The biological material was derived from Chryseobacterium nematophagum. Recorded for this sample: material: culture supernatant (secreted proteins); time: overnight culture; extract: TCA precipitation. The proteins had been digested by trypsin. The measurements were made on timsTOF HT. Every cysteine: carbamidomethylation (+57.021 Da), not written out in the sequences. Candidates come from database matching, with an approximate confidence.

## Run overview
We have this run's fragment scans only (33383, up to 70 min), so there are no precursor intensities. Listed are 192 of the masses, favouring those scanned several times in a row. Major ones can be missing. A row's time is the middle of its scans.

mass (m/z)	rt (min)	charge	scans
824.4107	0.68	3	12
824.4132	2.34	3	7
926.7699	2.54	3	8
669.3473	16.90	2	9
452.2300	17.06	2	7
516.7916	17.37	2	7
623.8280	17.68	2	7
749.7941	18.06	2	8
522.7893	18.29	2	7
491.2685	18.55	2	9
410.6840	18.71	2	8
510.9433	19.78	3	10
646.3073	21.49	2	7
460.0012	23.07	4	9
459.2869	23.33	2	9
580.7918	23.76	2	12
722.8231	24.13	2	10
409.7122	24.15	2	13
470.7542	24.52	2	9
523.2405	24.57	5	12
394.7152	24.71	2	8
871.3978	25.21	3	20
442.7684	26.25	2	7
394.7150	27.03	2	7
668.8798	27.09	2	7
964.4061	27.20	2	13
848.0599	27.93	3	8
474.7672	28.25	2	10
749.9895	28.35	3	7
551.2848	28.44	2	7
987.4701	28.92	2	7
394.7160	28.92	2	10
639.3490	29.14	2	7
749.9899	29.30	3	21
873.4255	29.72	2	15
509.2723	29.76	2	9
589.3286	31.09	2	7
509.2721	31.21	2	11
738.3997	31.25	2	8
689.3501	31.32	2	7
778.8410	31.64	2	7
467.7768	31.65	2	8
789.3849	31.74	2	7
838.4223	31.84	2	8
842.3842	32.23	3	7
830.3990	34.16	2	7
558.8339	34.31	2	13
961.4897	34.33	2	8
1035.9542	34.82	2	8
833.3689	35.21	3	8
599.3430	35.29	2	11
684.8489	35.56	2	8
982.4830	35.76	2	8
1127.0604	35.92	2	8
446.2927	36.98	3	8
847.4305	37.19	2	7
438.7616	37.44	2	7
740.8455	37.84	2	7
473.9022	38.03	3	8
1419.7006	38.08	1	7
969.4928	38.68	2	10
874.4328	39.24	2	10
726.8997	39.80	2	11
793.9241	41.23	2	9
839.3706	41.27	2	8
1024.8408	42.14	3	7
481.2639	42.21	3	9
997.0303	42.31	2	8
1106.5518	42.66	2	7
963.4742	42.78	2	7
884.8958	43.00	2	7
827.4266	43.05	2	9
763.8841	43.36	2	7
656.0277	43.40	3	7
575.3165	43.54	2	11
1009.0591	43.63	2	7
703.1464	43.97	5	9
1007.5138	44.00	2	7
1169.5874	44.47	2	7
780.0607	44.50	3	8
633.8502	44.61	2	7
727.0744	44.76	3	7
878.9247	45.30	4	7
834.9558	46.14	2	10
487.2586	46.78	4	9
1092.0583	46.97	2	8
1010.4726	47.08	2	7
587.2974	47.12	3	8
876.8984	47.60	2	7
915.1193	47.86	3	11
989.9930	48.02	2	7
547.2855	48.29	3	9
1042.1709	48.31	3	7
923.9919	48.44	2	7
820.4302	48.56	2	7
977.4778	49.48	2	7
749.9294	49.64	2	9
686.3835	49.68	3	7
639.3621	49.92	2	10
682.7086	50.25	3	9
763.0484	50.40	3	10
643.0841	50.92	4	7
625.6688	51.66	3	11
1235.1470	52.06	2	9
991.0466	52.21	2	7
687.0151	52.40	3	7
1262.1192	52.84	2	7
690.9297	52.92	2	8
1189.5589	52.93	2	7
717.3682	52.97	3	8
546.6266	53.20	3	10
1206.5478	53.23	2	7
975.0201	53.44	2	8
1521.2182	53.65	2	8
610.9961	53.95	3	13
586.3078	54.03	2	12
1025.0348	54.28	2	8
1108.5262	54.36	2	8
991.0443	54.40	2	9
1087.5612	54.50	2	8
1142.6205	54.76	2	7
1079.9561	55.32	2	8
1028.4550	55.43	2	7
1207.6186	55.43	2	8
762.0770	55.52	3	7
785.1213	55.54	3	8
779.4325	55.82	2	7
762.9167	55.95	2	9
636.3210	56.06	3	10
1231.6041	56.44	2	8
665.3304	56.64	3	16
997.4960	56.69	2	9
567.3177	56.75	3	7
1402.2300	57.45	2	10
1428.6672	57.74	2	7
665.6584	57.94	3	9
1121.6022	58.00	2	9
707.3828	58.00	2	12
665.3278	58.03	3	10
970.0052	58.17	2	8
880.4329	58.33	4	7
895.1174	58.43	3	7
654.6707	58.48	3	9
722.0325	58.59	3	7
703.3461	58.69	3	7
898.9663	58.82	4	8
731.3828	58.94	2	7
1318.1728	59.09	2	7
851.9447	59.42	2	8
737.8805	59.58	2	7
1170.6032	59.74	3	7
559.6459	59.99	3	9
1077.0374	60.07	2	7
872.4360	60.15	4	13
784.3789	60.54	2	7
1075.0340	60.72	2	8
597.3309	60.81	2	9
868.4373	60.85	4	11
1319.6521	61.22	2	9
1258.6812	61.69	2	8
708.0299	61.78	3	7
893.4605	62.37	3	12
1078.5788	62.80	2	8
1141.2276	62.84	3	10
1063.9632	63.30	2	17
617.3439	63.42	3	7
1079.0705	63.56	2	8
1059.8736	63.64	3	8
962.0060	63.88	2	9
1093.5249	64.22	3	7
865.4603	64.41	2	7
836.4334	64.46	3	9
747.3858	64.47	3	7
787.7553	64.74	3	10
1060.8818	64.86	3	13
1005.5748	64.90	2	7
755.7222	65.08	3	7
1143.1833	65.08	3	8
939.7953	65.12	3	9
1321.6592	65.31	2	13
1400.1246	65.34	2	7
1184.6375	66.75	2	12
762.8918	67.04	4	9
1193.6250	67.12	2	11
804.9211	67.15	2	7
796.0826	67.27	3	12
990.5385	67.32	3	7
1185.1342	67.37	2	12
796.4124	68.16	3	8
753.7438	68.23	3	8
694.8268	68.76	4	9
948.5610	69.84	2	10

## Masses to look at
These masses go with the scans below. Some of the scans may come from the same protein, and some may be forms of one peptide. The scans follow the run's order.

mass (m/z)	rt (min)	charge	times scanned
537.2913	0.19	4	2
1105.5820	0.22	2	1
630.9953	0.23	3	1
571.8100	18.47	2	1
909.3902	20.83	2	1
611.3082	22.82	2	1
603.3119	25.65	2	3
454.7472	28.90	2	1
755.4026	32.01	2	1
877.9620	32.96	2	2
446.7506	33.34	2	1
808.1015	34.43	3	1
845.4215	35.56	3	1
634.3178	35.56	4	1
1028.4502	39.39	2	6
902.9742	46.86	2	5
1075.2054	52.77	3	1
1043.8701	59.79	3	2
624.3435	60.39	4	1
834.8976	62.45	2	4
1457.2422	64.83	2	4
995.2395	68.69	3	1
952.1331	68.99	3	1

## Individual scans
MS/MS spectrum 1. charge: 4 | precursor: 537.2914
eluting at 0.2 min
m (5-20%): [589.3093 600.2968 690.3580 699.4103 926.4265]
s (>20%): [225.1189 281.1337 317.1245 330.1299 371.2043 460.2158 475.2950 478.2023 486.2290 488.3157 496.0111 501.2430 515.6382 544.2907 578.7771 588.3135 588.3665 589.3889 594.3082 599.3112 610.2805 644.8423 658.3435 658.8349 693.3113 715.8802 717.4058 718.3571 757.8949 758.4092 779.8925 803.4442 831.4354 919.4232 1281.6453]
Fragment matches:
  475.2950 y4
  588.3665 y5
  717.4058 y6
  371.2043 b3
  589.3093 b5
  718.3571 b6
  831.4354 b7
  594.3082 b11^2+
  658.8349 b12^2+
  779.8925 b14^2+
  699.4103 y6-H2O
  501.2430 b4-NH3
  690.3580 a6
  803.4442 a7
Proposed peptide: VRDFAEIKGNGEIEINITK 99%
Protein: Holliday junction branch migration complex subunit RuvB (ruvB, A0A3M7TJ20)

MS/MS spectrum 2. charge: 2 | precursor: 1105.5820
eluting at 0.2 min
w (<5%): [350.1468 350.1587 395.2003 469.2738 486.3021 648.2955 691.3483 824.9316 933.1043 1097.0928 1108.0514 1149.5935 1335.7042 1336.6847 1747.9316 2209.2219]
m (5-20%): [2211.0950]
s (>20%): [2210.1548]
Fragment matches:
  1335.7042 y11
  824.9316 y14^2+
  1747.9316 y15
  350.1587 b3
  691.3483 b6
  1336.6847 b12
  2210.1548 precursor
Proposed peptide: MFAIVEIAGLQYKVEQDQK 90%
Protein: Large ribosomal subunit protein bL21 (rplU, A0A3M7LDR0)

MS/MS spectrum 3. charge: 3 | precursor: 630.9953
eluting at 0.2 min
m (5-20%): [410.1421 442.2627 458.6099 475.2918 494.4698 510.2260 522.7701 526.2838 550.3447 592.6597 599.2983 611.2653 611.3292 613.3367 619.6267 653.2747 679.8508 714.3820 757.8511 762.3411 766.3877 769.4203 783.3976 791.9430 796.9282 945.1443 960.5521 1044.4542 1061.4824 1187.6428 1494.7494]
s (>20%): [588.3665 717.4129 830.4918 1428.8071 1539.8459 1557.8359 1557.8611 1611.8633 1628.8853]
Against scan 1, this peptide measures about 255.17 Da lighter. Shared peaks include that scan's y4, y5 and y6.
Fragment matches:
  475.2918 y4
  588.3665 y5
  717.4129 y6
  830.4918 y7
  1187.6428 y11
  1428.8071 y13
  1557.8359 y14
  1628.8853 y15
  1061.4824 b10
  1539.8459 y14-H2O
  1611.8633 y15-NH3
  1044.4542 b10-NH3
  442.2627 internal-AEIK
Proposed peptide: DFAEIKGNGEIEINITK 90%
Protein: Holliday junction branch migration complex subunit RuvB (ruvB, A0A3M7TJ20)

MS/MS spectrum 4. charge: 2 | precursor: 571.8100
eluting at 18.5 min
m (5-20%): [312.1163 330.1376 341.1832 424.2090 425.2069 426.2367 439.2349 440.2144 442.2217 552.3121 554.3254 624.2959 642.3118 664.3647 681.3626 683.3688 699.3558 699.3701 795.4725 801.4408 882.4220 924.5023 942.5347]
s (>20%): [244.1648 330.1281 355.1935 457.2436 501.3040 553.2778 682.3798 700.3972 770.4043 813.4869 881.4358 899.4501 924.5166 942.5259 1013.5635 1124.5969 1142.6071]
Fragment matches: -
Proposed peptide: unassigned

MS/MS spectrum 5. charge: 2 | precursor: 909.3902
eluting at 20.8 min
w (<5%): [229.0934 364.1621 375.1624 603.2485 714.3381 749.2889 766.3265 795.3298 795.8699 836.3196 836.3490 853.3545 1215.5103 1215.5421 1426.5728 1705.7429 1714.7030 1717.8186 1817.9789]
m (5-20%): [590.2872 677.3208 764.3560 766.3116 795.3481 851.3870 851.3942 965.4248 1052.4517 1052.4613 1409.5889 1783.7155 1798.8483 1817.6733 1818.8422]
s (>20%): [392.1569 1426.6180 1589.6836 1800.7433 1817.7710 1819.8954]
Fragment matches:
  590.2872 y5
  677.3208 y6
  764.3560 y7
  851.3870 y8
  965.4248 y9
  1052.4613 y10
  1215.5103 y11
  1426.6180 y13
  1589.6836 y14
  795.3481 y14^2+
  229.0934 b2
  392.1569 b3
  603.2485 b5
  766.3116 b6
  853.3545 b7
  1409.5889 y13-NH3
  749.2889 b6-NH3
  836.3196 b7-NH3
  364.1621 a3
  1817.7710 precursor
Proposed peptide: NNYPNYSNSSSANTER 99%
Protein: Competence protein ComL (D1632_17930, A0A3M7L835)

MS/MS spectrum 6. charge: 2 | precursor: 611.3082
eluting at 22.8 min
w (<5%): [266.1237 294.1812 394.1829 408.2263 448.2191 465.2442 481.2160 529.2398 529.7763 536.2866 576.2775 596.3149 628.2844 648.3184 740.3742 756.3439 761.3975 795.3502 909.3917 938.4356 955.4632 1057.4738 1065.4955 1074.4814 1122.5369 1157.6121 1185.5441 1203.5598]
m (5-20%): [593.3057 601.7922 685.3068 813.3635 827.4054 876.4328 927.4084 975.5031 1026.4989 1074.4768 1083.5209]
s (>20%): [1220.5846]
Fragment matches:
  648.3184 y5
  761.3975 y6
  876.4328 y7
  975.5031 y8
  1122.5369 y9
Proposed peptide: VM(ox)VDLEDEKK 90%
Protein: DUF2007 domain-containing protein (D1631_10635, A0A3M7LET1)
Probable co-eluting peptide: HGAQSFGAGNFK [z=2] - b3 266.1237, y2 294.1812, b4 394.1829, y3 408.2263, y4 465.2442, b5 481.2160, y5 536.2866, y6 593.3057, b6 628.2844, b7 685.3068, y7 740.3742, b8 756.3439, b9 813.3635, y8 827.4054, b10 927.4084, y9 955.4632, y10 1026.4989, b11 1074.4768, y11 1083.5209

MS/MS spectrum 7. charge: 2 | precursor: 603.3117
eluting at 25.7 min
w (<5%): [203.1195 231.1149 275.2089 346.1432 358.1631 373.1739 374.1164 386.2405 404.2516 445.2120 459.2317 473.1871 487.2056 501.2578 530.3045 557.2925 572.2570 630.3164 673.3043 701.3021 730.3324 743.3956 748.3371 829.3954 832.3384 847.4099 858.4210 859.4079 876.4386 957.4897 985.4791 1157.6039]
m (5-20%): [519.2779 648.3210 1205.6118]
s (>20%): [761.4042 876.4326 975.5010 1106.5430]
Compared with scan 6, this peptide measures about 15.99 Da lighter. Shared peaks include that scan's y5, y6, y7 and y8. Shifted by that mass: scan 6's y9 to 1106.5430.
Fragment matches:
  275.2089 y2
  404.2516 y3
  519.2779 y4
  648.3210 y5
  761.4042 y6
  876.4326 y7
  975.5010 y8
  1106.5430 y9
  231.1149 b2
  445.2120 b4
  386.2405 y3-H2O
  630.3164 y5-H2O
  743.3956 y6-H2O
  858.4210 y7-H2O
  859.4079 y7-NH3
  957.4897 y8-H2O
  203.1195 a2
  1205.6118 precursor
  346.1432 internal-MVD
  358.1631 internal-DLE
  373.1739 internal-DEK
  459.2317 internal-MVDL
  473.1871 internal-DLED
  487.2056 internal-LEDE
Proposed peptide: VMVDLEDEKK 99%
Protein: DUF2007 domain-containing protein (D1631_10635, A0A3M7LET1)

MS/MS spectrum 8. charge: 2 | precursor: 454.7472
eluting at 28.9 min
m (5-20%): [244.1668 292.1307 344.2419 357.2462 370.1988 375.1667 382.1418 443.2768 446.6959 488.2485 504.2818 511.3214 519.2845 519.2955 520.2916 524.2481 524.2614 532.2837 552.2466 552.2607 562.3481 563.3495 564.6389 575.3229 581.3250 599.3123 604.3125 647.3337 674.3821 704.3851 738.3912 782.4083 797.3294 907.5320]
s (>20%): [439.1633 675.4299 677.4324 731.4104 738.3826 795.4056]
Fragment matches:
  244.1668 y2
  357.2462 y3
  504.2818 y4
  575.3229 y5
  738.3826 y6
  795.4056 y7
  552.2466 b5
  511.3214 y5-CH4SO
  674.3821 y6-CH4SO
  731.4104 y7-CH4SO
  488.2485 b5-CH4SO
  524.2481 a5
  292.1307 internal-GYA
  382.1418 internal-YAM(ox)
  439.1633 internal-GYAM(ox)
Proposed peptide: IGYAM(ox)IPK 99%
Protein: Competence protein ComL (D1632_17930, A0A3M7L835)

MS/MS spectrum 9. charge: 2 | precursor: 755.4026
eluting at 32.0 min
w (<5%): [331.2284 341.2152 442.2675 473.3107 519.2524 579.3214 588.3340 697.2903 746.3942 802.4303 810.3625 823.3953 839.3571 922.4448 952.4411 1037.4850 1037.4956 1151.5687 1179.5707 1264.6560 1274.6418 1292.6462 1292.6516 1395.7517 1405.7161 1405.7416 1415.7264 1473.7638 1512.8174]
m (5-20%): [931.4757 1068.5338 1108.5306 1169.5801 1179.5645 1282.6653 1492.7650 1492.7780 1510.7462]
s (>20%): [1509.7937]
Fragment matches:
  331.2284 y3
  473.3107 y5
  588.3340 y6
  802.4303 y8
  931.4757 y9
  1068.5338 y10
  1169.5801 y11
  1282.6653 y12
  1395.7517 y13
  341.2152 b3
  442.2675 b4
  579.3214 b5
  823.3953 b7
  1037.4850 b9
  519.2524 b9^2+
  1108.5306 b10
  1179.5645 b11
  1292.6462 b12
  1151.5687 y11-H2O
  1264.6560 y12-H2O
  1274.6418 b12-H2O
  746.3942 precursor-H2O^2+
  1509.7937 precursor
Proposed peptide: NILTHEDVDAAIAK 99%
Protein: Large ribosomal subunit protein bL21 (rplU, A0A3M7LDR0)

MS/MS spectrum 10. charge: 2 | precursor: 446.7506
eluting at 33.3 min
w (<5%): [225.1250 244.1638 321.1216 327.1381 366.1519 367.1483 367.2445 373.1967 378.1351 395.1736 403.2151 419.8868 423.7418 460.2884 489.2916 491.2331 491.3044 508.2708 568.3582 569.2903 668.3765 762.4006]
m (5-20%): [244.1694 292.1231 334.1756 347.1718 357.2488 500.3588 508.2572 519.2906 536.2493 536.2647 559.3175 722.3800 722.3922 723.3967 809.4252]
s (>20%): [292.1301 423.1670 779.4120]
Relative to scan 8, this peptide measures about 15.99 Da lighter. The peaks in common include that scan's y2 and y3. Moved by the same mass: scan 8's b5 to 536.2493, y5 to 559.3175, y6 to 722.3922, y7 to 779.4120.
Fragment matches:
  244.1638 y2
  357.2488 y3
  559.3175 y5
  722.3922 y6
  779.4120 y7
  334.1756 b3
  536.2493 b5
  762.4006 y7-NH3
  508.2572 a5
  292.1301 internal-GYA
  423.1670 internal-GYAM
Proposed peptide: IGYAMIPK 98%
Protein: Competence protein ComL (D1632_17930, A0A3M7L835)

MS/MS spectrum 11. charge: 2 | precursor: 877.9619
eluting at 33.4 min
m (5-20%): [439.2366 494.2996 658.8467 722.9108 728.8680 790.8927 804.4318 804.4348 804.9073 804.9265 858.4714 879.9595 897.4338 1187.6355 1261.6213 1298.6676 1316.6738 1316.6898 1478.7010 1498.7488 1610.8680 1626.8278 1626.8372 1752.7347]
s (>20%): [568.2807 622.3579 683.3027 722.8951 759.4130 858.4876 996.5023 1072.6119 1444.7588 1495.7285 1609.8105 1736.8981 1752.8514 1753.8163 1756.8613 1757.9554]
Fragment matches: -
Proposed peptide: unknown

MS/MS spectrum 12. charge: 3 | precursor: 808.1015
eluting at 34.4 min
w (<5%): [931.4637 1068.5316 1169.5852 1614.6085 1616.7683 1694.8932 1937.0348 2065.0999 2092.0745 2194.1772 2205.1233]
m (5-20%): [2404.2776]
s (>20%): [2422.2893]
Against scan 9, this peptide measures about 912.49 Da heavier. The peaks in common include scan 9's y9, y10 and y11. Shifted by that mass: scan 9's b11 to 2092.0745 (b19 here), b12 to 2205.1233 (b20 here).
Fragment matches:
  931.4637 y9
  1068.5316 y10
  1169.5852 y11
  1694.8932 y16
  1937.0348 y18
  2194.1772 y20
  2092.0745 b19
  2205.1233 b20
  2422.2893 precursor
Proposed peptide: EVKEELGKNILTHEDVDAAIAK 90%
Protein: Large ribosomal subunit protein bL21 (rplU, A0A3M7LDR0)

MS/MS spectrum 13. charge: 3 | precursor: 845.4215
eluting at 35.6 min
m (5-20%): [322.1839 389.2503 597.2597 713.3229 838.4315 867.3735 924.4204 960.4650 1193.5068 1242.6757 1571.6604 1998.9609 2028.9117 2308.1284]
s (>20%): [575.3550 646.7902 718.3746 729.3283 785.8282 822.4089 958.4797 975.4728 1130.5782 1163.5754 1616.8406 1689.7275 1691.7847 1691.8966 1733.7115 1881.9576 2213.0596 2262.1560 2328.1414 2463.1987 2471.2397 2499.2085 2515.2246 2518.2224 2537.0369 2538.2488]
Fragment matches:
  389.2503 y3
  575.3550 y5
  1242.6757 y10
  1616.8406 y13
  1881.9576 y15
  2213.0596 y18
  1163.5754 y19^2+
  2463.1987 y20
  322.1839 b3
  1193.5068 b10
  597.2597 b10^2+
  646.7902 b11^2+
  785.8282 b13^2+
  1733.7115 b14
  867.3735 b14^2+
  2262.1560 y19-CH4SO
  2308.1284 y19-H2O
  2028.9117 b17-H2O
Proposed peptide: AHLTDDQHQM(ox)VYDYLISVNKK 99%
Protein: Cytochrome C (D1631_04240, A0A3M7TCC1)

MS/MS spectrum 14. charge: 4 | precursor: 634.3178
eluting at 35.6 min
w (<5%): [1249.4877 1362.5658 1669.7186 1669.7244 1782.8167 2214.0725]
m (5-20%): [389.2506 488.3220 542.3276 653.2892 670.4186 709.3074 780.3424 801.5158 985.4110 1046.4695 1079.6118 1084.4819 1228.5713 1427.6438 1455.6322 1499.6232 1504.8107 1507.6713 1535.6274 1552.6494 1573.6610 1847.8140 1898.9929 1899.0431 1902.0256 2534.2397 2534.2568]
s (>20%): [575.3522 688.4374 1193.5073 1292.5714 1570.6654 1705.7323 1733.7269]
The same neutral mass as scan 13, in a different charge state and at about the same time. The peaks in common include scan 13's b10, b14, y3 and y5.
Fragment matches:
  389.2506 y3
  488.3220 y4
  575.3522 y5
  688.4374 y6
  801.5158 y7
  1079.6118 y9
  653.2892 b6
  1046.4695 b9
  1193.5073 b10
  1292.5714 b11
  1455.6322 b12
  1570.6654 b13
  1733.7269 b14
  670.4186 y6-H2O
  1228.5713 b11-CH4SO
  1552.6494 b13-H2O
  1669.7244 b14-CH4SO
  1782.8167 b15-CH4SO
  1427.6438 a12
  1705.7323 a14
  2534.2397 precursor
Proposed peptide: AHLTDDQHQM(ox)VYDYLISVNKK 99%
Protein: Cytochrome C (D1631_04240, A0A3M7TCC1)

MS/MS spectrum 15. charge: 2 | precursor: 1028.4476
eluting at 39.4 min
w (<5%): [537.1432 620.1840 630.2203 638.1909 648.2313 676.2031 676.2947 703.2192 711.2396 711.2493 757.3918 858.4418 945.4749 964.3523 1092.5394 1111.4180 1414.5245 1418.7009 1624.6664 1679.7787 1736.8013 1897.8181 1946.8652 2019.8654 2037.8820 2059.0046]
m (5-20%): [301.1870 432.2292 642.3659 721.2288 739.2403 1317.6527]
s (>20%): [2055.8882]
Fragment matches: -
Proposed peptide: not identified
Some peaks fit a peptide that may have been co-isolated: ASCGCTTPQFSTDPIMPGK [z=2] - y3 301.1870, y4 432.2292, y6 642.3659, y7 757.3918, y8 858.4418, y9 945.4749, y10 1092.5394, y12 1317.6527, y13 1418.7009, y15 1679.7787, y16 1736.8013

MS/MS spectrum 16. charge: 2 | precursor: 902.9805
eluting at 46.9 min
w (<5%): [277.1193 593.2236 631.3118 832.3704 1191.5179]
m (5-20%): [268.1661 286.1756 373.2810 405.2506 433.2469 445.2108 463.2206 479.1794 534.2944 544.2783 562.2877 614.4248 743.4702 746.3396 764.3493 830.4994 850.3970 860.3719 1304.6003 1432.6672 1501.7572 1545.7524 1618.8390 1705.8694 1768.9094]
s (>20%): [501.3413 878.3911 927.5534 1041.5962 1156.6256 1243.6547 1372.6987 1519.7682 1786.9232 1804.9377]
Fragment matches:
  373.2810 y3
  501.3413 y4
  614.4248 y5
  743.4702 y6
  830.4994 y7
  927.5534 y8
  1041.5962 y9
  1156.6256 y10
  1243.6547 y11
  1372.6987 y12
  1519.7682 y13
  1618.8390 y14
  1705.8694 y15
  286.1756 b3
  433.2469 b4
  562.2877 b5
  764.3493 b7
  878.3911 b8
  1191.5179 b11
  1304.6003 b12
  1432.6672 b13
  1545.7524 b14
  1501.7572 y13-H2O
  268.1661 b3-H2O
  544.2783 b5-H2O
  631.3118 b6-H2O
  746.3396 b7-H2O
  860.3719 b8-H2O
  405.2506 a4
  534.2944 a5
  850.3970 a8
  1804.9377 precursor
  277.1193 internal-FE
  463.2206 internal-SVFE
  479.1794 internal-FESD
Proposed peptide: VSVFESDNPSEIQLIK 99%
Protein: DUF2007 domain-containing protein (D1631_10635, A0A3M7LET1)

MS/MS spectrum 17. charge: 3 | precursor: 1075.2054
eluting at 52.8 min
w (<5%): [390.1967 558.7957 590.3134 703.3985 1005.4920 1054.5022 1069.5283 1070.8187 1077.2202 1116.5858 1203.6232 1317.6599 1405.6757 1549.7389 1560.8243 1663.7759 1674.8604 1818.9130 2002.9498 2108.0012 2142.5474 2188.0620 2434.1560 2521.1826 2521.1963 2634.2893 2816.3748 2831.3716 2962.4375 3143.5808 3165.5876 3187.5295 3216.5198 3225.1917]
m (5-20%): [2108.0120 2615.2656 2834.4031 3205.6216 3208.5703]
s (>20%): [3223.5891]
Fragment matches:
  390.1967 y3
  590.3134 y5
  703.3985 y6
  1116.5858 y10
  558.7957 y10^2+
  1203.6232 y11
  1405.6757 y13
  1549.7389 y15
  1663.7759 y16
  2831.3716 y27
  1005.4920 b9
  1560.8243 b14
  1674.8604 b15
  1818.9130 b17
  2108.0012 b20
  1054.5022 b20^2+
  2434.1560 b23
  2521.1963 b24
  2634.2893 b25
  1317.6599 b25^2+
  2834.4031 b27
  2002.9498 b19-H2O
  2188.0620 b21-NH3
  2816.3748 b27-H2O
  1069.5283 precursor-NH3^3+
  3223.5891 precursor
Proposed peptide: TYKPETADVLTDLLNGSSDSPQTSISIENK 90%
Protein: Competence protein ComL (D1632_17930, A0A3M7L835)

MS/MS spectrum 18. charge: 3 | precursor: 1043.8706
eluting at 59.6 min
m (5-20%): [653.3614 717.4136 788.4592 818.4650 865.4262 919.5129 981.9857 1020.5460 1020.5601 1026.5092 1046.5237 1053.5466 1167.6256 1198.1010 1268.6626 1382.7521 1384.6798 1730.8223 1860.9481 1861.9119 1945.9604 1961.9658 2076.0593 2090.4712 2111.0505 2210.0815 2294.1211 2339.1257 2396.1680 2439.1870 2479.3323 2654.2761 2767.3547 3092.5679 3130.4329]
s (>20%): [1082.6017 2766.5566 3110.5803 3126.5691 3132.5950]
Fragment matches:
  717.4136 y7
  818.4650 y8
  919.5129 y9
  1020.5601 y10
  1167.6256 y11
  1268.6626 y12
  1384.6798 b13
  1861.9119 b17
  981.9857 b18^2+
  1730.8223 b16-H2O
  1945.9604 b18-NH3
  1046.5237 b19-H2O^2+
  2294.1211 b21-H2O
  2396.1680 b22-NH3
  1198.1010 b22-H2O^2+
Proposed peptide: SKLDDAQ(deam)IVNAVENSYLTFTTTPTATSLK 40%; SKLDDAQIVN(deam)AVENSYLTFTTTPTATSLK 35%; SKLDDAQIVNAVEN(deam)SYLTFTTTPTATSLK 5%
Protein: DUF2007 domain-containing protein (D1631_10635, A0A3M7LET1)

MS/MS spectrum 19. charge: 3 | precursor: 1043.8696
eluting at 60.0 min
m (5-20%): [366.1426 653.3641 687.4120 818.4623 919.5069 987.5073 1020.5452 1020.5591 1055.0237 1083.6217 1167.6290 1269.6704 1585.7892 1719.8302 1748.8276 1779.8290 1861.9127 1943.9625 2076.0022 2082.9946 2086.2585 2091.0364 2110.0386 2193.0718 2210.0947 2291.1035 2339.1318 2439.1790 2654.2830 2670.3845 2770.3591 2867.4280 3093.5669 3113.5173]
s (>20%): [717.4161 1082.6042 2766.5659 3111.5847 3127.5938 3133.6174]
Fragment matches:
  717.4161 y7
  818.4623 y8
  919.5069 y9
  1020.5591 y10
  1167.6290 y11
  987.5073 y18^2+
  1585.7892 b15
  1748.8276 b16
  1861.9127 b17
  2110.0386 b19
  2193.0718 b20-H2O
Proposed peptide: SKLDDAQ(deam)IVNAVENSYLTFTTTPTATSLK 40%; SKLDDAQIVN(deam)AVENSYLTFTTTPTATSLK 35%; SKLDDAQIVNAVEN(deam)SYLTFTTTPTATSLK 10%
Protein: DUF2007 domain-containing protein (D1631_10635, A0A3M7LET1)

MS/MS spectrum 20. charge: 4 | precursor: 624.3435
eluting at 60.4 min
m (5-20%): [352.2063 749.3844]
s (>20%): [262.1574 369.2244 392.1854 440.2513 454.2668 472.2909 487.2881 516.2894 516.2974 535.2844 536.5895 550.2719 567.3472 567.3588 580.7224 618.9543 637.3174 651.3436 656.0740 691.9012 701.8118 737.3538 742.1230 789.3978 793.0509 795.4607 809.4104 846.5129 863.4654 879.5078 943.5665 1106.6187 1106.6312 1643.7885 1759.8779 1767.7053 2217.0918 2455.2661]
Fragment matches:
  487.2881 y4
  846.5129 y7
  943.5665 y8
  472.2909 y8^2+
  1106.6187 y9
  691.9012 y11^2+
  454.2668 b4
  567.3472 b5
  795.4607 b7
  440.2513 b8-NH3^2+
  392.1854 internal-DYL
Proposed peptide: KIPDILDTTDYLYPFIVPDKK 90%
Protein: Uncharacterized protein (D1632_09275, A0A3M7LCI4)

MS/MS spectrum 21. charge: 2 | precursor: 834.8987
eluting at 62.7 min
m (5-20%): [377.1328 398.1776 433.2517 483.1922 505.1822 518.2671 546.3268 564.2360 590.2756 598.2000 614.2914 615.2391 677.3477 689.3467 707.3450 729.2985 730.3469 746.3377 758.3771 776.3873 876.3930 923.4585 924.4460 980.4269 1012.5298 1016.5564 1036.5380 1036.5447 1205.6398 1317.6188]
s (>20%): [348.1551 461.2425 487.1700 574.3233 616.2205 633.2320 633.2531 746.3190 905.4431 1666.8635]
Fragment matches:
  377.1328 y3
  505.1822 y4
  633.2531 y5
  746.3377 y6
  980.4269 y8
  348.1551 b3
  461.2425 b4
  574.3233 b5
  689.3467 b6
  776.3873 b7
  923.4585 b8
  1036.5380 b9
  487.1700 y4-H2O
  615.2391 y5-H2O
  616.2205 y5-NH3
  729.2985 y6-NH3
  758.3771 b7-H2O
  905.4431 b8-H2O
Proposed peptide: AFEIIDSFLQQNEN(deam) 60%; AFEIIDSFLQQN(deam)EN 35%
Protein: DUF2007 domain-containing protein (D1631_10635, A0A3M7LET1)

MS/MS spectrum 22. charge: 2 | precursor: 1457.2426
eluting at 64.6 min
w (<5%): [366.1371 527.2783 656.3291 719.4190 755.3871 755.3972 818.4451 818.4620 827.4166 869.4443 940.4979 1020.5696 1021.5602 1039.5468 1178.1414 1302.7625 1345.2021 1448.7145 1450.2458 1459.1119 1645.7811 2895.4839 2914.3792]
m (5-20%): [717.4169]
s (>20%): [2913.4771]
Fragment matches:
  717.4169 y7
  818.4620 y8
  1020.5696 y10
  656.3291 b6
  755.3972 b7
  869.4443 b8
  1039.5468 b10
  1448.7145 precursor-NH3^2+
  2913.4771 precursor
Proposed peptide: LDDAQIVNAVENSYLTFTTTPTATSLK 90%
Protein: DUF2007 domain-containing protein (D1631_10635, A0A3M7LET1)

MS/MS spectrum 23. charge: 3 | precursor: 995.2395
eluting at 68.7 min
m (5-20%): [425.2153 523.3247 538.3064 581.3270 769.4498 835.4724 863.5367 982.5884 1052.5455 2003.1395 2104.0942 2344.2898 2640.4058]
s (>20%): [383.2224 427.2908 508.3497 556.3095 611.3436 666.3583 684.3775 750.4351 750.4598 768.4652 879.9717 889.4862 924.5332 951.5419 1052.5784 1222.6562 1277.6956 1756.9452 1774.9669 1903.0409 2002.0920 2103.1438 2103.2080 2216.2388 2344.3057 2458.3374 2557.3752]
Fragment matches:
  611.3436 y5
  924.5332 y8
  1774.9669 y17
  1903.0409 y19
  2002.0920 y20
  2103.1438 y21
  2216.2388 y22
  2344.2898 y24
  2458.3374 y25
  2557.3752 y26
  427.2908 b4
  768.4652 b8
  982.5884 b10
  835.4724 y7-H2O
  1756.9452 y17-H2O
  2640.4058 y27-H2O
  508.3497 b5-H2O
  750.4598 b8-H2O
  863.5367 b9-H2O
Proposed peptide: VLLTVNGAITVGAPAVNGIAVEAEILDHVK 90%
Protein: Large ribosomal subunit protein bL21 (rplU, A0A3M7LDR0)

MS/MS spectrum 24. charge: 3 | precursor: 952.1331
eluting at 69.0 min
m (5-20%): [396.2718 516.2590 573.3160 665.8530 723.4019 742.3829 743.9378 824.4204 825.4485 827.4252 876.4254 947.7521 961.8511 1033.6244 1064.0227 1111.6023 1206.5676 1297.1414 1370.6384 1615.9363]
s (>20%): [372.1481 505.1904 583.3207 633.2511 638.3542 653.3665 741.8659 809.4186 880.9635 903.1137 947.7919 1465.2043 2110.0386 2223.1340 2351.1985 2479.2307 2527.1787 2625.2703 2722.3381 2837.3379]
Fragment matches:
  824.4204 b14^2+
  880.9635 b15^2+
  2110.0386 b18
  2223.1340 b19
  2351.1985 b20
  2479.2307 b21
  1297.1414 b22^2+
  2722.3381 b23
Proposed peptide: VMVDLEDEKKAFEIIDSFLQQNEN 90%
Protein: DUF2007 domain-containing protein (D1631_10635, A0A3M7LET1)

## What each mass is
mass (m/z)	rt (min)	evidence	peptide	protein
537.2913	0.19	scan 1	VRDFAEIKGNGEIEINITK	ruvB
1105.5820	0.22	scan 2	MFAIVEIAGLQYKVEQDQK	rplU
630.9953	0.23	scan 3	DFAEIKGNGEIEINITK	ruvB
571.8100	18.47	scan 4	unknown	-
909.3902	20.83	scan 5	NNYPNYSNSSSANTER	Competence protein ComL (A0A3M7L835)
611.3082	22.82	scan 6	VM(ox)VDLEDEKK	DUF2007 domain-containing protein (A0A3M7LET1)
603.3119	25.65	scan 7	VMVDLEDEKK	DUF2007 domain-containing protein (A0A3M7LET1)
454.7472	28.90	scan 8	IGYAM(ox)IPK	Competence protein ComL (A0A3M7L835)
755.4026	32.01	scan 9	NILTHEDVDAAIAK	rplU
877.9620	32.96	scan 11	unknown	-
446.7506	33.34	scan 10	IGYAMIPK	Competence protein ComL (A0A3M7L835)
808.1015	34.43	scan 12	EVKEELGKNILTHEDVDAAIAK	rplU
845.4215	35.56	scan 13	AHLTDDQHQM(ox)VYDYLISVNKK	Cytochrome C (A0A3M7TCC1)
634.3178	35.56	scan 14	AHLTDDQHQM(ox)VYDYLISVNKK	Cytochrome C (A0A3M7TCC1)
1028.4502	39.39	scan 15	unknown	-
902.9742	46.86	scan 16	VSVFESDNPSEIQLIK	DUF2007 domain-containing protein (A0A3M7LET1)
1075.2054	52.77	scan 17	TYKPETADVLTDLLNGSSDSPQTSISIENK	Competence protein ComL (A0A3M7L835)
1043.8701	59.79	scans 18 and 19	SKLDDAQ(deam)IVNAVENSYLTFTTTPTATSLK (site uncertain)	DUF2007 domain-containing protein (A0A3M7LET1)
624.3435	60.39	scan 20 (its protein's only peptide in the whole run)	KIPDILDTTDYLYPFIVPDKK	Uncharacterized protein (A0A3M7LCI4) (rests on one peptide)
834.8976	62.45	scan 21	AFEIIDSFLQQNEN(deam) (site uncertain)	DUF2007 domain-containing protein (A0A3M7LET1)
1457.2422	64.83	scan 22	LDDAQIVNAVENSYLTFTTTPTATSLK	DUF2007 domain-containing protein (A0A3M7LET1)
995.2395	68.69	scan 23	VLLTVNGAITVGAPAVNGIAVEAEILDHVK	rplU
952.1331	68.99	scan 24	VMVDLEDEKKAFEIIDSFLQQNEN	DUF2007 domain-containing protein (A0A3M7LET1)

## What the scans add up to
- Scans 1 and 3: 2 peptides of Holliday junction branch migration complex subunit RuvB (ruvB, A0A3M7TJ20). These scans cover residues 230-248 of its 340 residues.
- Scans 2, 9, 12 and 23: 4 peptides of Large ribosomal subunit protein bL21 (rplU, A0A3M7LDR0). These scans cover residues 1-19, 38-67 and 159-180 of its 190 residues.
- Scans 5, 8, 10 and 17: 3 peptides of Competence protein ComL (D1632_17930, A0A3M7L835). These scans cover residues 26-41, 49-78 and 103-110 of its 141 residues.
- Scans 6, 7, 16, 18, 19, 21, 22 and 24: 6 peptides of DUF2007 domain-containing protein (D1631_10635, A0A3M7LET1). These scans cover residues 7-75 of its 75 residues.